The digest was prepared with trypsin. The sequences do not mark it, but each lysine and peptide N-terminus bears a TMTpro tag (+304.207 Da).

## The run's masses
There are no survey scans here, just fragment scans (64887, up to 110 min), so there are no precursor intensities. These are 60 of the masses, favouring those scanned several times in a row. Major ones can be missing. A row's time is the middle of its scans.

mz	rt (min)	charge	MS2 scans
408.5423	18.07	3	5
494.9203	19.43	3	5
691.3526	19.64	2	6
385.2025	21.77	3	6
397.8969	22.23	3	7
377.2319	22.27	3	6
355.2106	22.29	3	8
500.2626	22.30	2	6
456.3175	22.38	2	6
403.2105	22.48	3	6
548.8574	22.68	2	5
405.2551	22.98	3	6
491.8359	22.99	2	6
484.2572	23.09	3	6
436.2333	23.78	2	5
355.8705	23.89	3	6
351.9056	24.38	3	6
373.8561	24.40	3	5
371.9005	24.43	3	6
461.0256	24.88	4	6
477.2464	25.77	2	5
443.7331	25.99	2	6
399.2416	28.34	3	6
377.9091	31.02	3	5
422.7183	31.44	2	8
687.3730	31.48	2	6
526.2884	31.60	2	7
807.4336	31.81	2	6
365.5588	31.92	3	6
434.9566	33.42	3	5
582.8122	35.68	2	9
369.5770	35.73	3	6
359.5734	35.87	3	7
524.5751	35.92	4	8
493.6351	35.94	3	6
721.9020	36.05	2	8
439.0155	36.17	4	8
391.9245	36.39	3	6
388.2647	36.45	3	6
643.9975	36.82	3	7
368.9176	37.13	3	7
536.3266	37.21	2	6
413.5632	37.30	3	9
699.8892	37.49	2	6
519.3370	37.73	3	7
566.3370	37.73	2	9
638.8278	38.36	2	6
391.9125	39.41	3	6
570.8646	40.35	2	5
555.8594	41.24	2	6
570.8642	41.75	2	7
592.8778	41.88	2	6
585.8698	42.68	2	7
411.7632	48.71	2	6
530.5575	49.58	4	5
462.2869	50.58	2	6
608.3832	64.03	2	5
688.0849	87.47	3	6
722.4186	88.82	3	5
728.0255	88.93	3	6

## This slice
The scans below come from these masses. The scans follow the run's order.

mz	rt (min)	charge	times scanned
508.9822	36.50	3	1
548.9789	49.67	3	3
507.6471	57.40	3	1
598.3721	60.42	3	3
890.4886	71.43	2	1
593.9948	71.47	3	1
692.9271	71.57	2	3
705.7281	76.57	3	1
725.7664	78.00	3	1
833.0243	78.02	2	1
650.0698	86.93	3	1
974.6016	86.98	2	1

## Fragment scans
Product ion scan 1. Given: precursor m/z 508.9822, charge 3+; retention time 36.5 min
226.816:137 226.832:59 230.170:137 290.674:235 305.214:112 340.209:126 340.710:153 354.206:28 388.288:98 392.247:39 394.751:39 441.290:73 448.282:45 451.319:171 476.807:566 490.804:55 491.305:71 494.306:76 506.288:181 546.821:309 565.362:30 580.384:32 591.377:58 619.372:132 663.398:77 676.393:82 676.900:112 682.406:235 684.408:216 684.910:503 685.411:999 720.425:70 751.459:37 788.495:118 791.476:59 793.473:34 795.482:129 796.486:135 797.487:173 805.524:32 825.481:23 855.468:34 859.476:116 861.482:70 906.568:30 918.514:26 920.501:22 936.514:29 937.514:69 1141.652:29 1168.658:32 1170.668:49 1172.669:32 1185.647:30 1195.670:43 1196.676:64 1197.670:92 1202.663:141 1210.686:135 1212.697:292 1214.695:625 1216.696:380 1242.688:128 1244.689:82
Assignment: SNITPTRK
Match probability: 90%
Close rivals: none found
What each peak is: 451.319: y1 | 805.524: y4 | 906.568: y5 | 392.247: b1 | 506.288: b2 | 619.372: b3 | 720.425: b4 | 918.514: b6 | 788.495: y4-NH3 | 394.751: y4-NH3²⁺ | 591.377: a3 | 305.214: intact tag

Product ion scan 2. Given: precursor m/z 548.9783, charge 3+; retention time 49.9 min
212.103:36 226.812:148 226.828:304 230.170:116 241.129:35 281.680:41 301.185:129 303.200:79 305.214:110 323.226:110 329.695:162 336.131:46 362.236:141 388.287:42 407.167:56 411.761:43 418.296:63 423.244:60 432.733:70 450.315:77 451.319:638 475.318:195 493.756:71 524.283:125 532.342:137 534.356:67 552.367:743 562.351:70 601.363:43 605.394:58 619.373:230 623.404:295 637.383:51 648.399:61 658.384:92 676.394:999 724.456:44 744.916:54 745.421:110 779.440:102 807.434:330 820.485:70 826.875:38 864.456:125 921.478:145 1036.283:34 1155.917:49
Assignment: GIGSGMGGTATK
Match probability: 99%
Close rivals: none found
What each peak is: 451.319: y1 | 552.367: y2 | 623.404: y3 | 724.456: y4 | 362.236: b1 | 475.318: b2 | 532.342: b3 | 619.373: b4 | 676.394: b5 | 807.434: b6 | 864.456: b7 | 921.478: b8 | 534.356: y2-H2O | 605.394: y3-H2O | 303.200: y3-H2O²⁺ | 820.485: y6-H2O | 601.363: b4-H2O | 658.384: b5-H2O | 648.399: a5 | 779.440: a6 | 305.214: intact tag

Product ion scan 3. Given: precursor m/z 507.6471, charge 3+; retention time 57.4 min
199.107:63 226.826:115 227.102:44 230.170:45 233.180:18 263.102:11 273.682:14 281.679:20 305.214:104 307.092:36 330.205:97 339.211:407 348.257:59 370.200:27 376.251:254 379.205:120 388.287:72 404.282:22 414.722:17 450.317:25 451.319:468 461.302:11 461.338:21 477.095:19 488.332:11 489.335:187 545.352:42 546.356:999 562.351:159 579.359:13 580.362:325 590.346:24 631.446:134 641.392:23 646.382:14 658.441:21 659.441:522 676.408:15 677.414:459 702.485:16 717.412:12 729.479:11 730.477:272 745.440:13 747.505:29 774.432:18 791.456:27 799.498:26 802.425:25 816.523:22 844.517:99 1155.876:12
Assignment: AIGIANPEK
Match probability: 99%
Close rivals: none found
What each peak is: 451.319: y1 | 580.362: y2 | 677.414: y3 | 339.211: y3²⁺ | 791.456: y4 | 376.251: b1 | 489.335: b2 | 546.356: b3 | 659.441: b4 | 730.477: b5 | 844.517: b6 | 562.351: y2-H2O | 281.679: y2-H2O²⁺ | 330.205: y3-H2O²⁺ | 774.432: y4-NH3 | 348.257: a1 | 461.338: a2 | 631.446: a4 | 702.485: a5 | 816.523: a6 | 199.107: int. PE-CO | 227.102: int. PE | 305.214: intact tag

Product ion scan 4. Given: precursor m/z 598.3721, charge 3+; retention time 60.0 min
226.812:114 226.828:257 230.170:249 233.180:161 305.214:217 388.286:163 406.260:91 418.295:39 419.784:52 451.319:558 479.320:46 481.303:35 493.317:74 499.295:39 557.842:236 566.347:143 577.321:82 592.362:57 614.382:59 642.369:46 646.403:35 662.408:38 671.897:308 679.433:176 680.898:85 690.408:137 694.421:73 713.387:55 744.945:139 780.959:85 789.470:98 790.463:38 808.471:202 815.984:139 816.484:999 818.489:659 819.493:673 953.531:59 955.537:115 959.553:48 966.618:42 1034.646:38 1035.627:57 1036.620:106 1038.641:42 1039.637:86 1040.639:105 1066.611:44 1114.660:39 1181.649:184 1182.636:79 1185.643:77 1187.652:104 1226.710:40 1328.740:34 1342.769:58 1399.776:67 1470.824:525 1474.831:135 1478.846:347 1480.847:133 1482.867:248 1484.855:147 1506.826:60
Assignment: TKFELDK
Match probability: 99%
Close rivals: none found
What each peak is: 451.319: y1 | 566.347: y2 | 679.433: y3 | 808.471: y4 | 955.537: y5 | 694.421: y6²⁺ | 406.260: b1 | 419.784: b2²⁺ | 493.317: b3²⁺ | 1114.660: b4 | 557.842: b4²⁺ | 614.382: b5²⁺ | 1342.769: b6 | 671.897: b6²⁺ | 662.408: y3-NH3 | 790.463: y4-H2O | 592.362: precursor-H2O³⁺ | 305.214: intact tag

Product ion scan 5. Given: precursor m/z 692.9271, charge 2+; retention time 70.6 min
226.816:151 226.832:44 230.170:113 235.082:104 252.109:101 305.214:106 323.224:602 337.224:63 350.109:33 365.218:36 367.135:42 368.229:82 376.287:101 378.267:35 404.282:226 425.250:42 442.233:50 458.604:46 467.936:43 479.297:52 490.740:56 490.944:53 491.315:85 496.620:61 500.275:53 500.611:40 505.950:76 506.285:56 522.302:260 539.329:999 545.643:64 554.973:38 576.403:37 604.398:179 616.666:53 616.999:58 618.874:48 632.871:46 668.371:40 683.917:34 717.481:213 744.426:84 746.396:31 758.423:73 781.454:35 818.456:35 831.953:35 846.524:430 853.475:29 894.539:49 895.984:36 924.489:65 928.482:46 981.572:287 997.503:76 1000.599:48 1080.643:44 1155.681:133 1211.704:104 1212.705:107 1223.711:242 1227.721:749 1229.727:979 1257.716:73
Assignment: VSLIEPGPIR
Match probability: 99%
Close rivals: none found
What each peak is: 539.329: y5 | 668.371: y6 | 781.454: y7 | 894.539: y8 | 981.572: y9 | 404.282: b1 | 491.315: b2 | 604.398: b3 | 717.481: b4 | 846.524: b5 | 1000.599: b7 | 368.229: y3-NH3 | 425.250: y4-NH3 | 522.302: y5-NH3 | 376.287: a1 | 576.403: a3 | 683.917: precursor-H2O²⁺ | 365.218: int. PGPI | 305.214: intact tag

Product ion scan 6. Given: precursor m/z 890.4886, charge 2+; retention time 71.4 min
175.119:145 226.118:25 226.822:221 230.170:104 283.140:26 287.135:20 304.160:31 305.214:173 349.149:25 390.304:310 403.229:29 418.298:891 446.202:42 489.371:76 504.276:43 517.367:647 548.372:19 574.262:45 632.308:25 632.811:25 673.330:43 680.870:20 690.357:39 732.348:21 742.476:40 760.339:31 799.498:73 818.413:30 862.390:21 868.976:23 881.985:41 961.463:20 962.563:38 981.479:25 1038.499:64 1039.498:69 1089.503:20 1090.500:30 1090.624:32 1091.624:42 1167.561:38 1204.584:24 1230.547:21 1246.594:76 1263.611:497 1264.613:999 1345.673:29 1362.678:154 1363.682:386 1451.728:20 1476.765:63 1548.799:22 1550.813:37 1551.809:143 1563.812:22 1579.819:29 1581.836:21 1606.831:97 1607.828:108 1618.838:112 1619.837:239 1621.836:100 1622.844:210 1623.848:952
Assignment: IVPQGYQWTVER
Match probability: 99%
Close rivals: none found
What each peak is: 175.119: y1 | 304.160: y2 | 403.229: y3 | 504.276: y4 | 690.357: y5 | 818.413: y6 | 981.479: y7 | 1038.499: y8 | 1263.611: y10 | 632.308: y10²⁺ | 1362.678: y11 | 418.298: b1 | 517.367: b2 | 742.476: b4 | 799.498: b5 | 962.563: b6 | 1090.624: b7 | 287.135: y2-NH3 | 673.330: y5-NH3 | 1246.594: y10-NH3 | 390.304: a1 | 489.371: a2 | 226.118: int. PQ | 283.140: int. PQG | 349.149: int. QGY | 446.202: int. PQGY | 574.262: int. PQGYQ | 760.339: int. PQGYQW | 305.214: intact tag | 632.811: y10²⁺ isotope | 1039.498: y8 isotope | 1091.624: b7 isotope

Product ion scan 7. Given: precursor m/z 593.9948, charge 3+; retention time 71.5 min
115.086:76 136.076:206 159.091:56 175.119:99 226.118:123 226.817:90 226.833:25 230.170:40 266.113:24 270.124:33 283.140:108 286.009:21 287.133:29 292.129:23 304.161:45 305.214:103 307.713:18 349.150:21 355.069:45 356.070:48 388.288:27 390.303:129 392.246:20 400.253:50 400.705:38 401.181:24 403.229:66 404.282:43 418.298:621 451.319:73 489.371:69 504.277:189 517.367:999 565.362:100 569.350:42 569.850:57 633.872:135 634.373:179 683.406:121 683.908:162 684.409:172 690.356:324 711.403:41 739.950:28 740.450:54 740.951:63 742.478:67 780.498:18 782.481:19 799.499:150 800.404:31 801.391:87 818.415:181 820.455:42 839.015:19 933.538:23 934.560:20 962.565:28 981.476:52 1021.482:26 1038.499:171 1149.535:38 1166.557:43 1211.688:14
Same neutral mass as scan 6, at another charge and at about the same time. Shared peaks include scan 6's y1, y2, y3, y4, y5, y6, y7 and y8.
Assignment: IVPQGYQWTVER
Match probability: 99%
Close rivals: none found
What each peak is: 175.119: y1 | 304.161: y2 | 403.229: y3 | 504.277: y4 | 690.356: y5 | 818.415: y6 | 981.476: y7 | 1038.499: y8 | 1166.557: y9 | 418.298: b1 | 517.367: b2 | 742.478: b4 | 799.499: b5 | 962.565: b6 | 287.133: y2-NH3 | 800.404: y6-H2O | 801.391: y6-NH3 | 400.705: y6-H2O²⁺ | 1021.482: y8-NH3 | 1149.535: y9-NH3 | 390.303: a1 | 489.371: a2 | 226.118: int. PQ | 283.140: int. PQG | 292.129: int. YQ | 349.150: int. QGY | 136.076: Y immonium | 159.091: W immonium | 305.214: intact tag

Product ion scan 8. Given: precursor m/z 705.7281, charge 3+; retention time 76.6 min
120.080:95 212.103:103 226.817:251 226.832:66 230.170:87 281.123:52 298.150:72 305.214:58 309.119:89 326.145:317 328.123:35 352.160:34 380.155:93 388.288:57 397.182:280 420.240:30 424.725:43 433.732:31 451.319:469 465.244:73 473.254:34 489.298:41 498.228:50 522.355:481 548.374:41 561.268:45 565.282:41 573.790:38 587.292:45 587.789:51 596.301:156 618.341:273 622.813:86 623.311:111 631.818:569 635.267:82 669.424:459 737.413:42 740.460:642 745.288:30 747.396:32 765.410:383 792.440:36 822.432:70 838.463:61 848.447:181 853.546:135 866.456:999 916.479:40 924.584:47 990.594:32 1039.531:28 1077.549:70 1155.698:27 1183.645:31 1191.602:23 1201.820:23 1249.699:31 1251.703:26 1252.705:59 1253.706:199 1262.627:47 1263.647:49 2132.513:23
Assignment: PSEFTPNNAIAFAK
Match probability: 99%
Close rivals: none found
What each peak is: 451.319: y1 | 522.355: y2 | 669.424: y3 | 740.460: y4 | 853.546: y5 | 924.584: y6 | 489.298: b2 | 618.341: b3 | 765.410: b4 | 866.456: b5 | 1077.549: b7 | 1191.602: b8 | 1262.627: b9 | 747.396: b4-H2O | 848.447: b5-H2O | 737.413: a4 | 838.463: a5 | 212.103: int. PN | 326.145: int. PNN | 397.182: int. PNNA | 120.080: F immonium | 305.214: intact tag

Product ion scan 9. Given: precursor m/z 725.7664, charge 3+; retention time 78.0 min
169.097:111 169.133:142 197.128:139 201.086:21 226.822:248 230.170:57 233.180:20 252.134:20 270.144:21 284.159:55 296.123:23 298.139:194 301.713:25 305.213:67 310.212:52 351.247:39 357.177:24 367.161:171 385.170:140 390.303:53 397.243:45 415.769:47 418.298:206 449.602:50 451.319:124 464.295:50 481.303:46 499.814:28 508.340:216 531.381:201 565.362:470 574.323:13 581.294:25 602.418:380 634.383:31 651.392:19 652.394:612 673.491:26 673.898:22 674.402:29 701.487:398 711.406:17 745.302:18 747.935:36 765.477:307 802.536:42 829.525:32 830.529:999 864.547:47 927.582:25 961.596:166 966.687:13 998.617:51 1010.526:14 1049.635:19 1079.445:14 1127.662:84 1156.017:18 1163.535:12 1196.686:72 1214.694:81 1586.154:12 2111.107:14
Assignment: IIAVEPAESPVLSGGK
Match probability: 99%
Close rivals: none found
What each peak is: 451.319: y1 | 508.340: y2 | 565.362: y3 | 652.394: y4 | 765.477: y5 | 864.547: y6 | 961.596: y7 | 481.303: y7²⁺ | 418.298: b1 | 531.381: b2 | 602.418: b3 | 701.487: b4 | 830.529: b5 | 927.582: b6 | 998.617: b7 | 1127.662: b8 | 1214.694: b9 | 634.383: y4-H2O | 1196.686: b9-H2O | 390.303: a1 | 673.491: a4 | 802.536: a5 | 169.097: int. PA | 169.133: int. PV-CO | 197.128: int. PV | 201.086: int. AE | 284.159: int. SPV | 298.139: int. EPA | 310.212: int. PVL | 385.170: int. PAES | 397.243: int. SPVL | 581.294: int. PAESPV | 305.213: intact tag

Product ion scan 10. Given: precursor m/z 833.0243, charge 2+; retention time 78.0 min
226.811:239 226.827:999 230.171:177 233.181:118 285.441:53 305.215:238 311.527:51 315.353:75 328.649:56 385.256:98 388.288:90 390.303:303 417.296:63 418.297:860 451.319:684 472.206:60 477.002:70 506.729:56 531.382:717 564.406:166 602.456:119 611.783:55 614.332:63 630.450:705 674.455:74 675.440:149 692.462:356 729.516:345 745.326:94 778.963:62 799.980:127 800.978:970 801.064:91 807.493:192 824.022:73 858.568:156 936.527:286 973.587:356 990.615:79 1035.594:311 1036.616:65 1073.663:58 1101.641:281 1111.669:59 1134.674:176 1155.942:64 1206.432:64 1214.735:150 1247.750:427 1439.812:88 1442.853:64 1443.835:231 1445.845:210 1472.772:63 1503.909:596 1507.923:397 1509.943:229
Assignment: ILVVEDQIK
Match probability: 99%
Close rivals: none found
What each peak is: 451.319: y1 | 564.406: y2 | 692.462: y3 | 807.493: y4 | 936.527: y5 | 1035.594: y6 | 1134.674: y7 | 1247.750: y8 | 418.297: b1 | 531.382: b2 | 630.450: b3 | 729.516: b4 | 858.568: b5 | 973.587: b6 | 1101.641: b7 | 1214.735: b8 | 674.455: y3-H2O | 675.440: y3-NH3 | 390.303: a1 | 602.456: a3 | 824.022: precursor-H2O²⁺ | 472.206: int. VEDQ | 305.215: intact tag

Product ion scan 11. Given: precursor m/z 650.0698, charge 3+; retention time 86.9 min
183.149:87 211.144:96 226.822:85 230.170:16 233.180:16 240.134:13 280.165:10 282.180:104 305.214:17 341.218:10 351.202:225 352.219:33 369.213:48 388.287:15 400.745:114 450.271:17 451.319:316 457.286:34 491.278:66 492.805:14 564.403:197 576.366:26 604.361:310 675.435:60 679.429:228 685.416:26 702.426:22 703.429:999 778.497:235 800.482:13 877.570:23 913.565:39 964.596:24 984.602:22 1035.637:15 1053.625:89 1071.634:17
Assignment: GELVPIASVVDIK
Match probability: 99%
Close rivals: none found
What each peak is: 451.319: y1 | 564.403: y2 | 679.429: y3 | 778.497: y4 | 877.570: y5 | 964.596: y6 | 1035.637: y7 | 491.278: b2 | 604.361: b3 | 703.429: b4 | 800.482: b5 | 913.565: b6 | 984.602: b7 | 1071.634: b8 | 685.416: b4-H2O | 1053.625: b8-H2O | 576.366: a3 | 675.435: a4 | 183.149: int. PI-CO | 211.144: int. PI | 282.180: int. PIA | 369.213: int. PIAS | 305.214: intact tag

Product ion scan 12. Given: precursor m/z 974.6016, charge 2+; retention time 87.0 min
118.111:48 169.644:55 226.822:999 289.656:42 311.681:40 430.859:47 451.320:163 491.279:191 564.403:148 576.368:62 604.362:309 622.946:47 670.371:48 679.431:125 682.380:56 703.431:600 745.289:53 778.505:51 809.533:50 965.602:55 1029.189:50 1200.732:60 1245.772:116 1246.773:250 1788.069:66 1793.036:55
The same neutral mass as scan 11, in a different charge state and at about the same time. The peaks in common include that scan's b2, b3, b4, y1, y2, y3 and y4.
Assignment: GELVPIASVVDIK
Match probability: 99%
Close rivals: none found
What each peak is: 451.320: y1 | 564.403: y2 | 679.431: y3 | 778.505: y4 | 1245.772: y9 | 491.279: b2 | 604.362: b3 | 703.431: b4 | 576.368: a3 | 965.602: precursor-H2O²⁺

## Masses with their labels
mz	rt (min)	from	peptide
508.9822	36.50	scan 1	SNITPTRK
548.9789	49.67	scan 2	GIGSGMGGTATK
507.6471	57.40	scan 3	AIGIANPEK
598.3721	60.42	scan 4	TKFELDK
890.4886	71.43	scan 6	IVPQGYQWTVER
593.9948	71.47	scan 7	IVPQGYQWTVER
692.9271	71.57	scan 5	VSLIEPGPIR
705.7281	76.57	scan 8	PSEFTPNNAIAFAK
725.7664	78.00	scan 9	IIAVEPAESPVLSGGK
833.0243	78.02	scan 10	ILVVEDQIK
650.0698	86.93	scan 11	GELVPIASVVDIK
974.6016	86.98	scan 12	GELVPIASVVDIK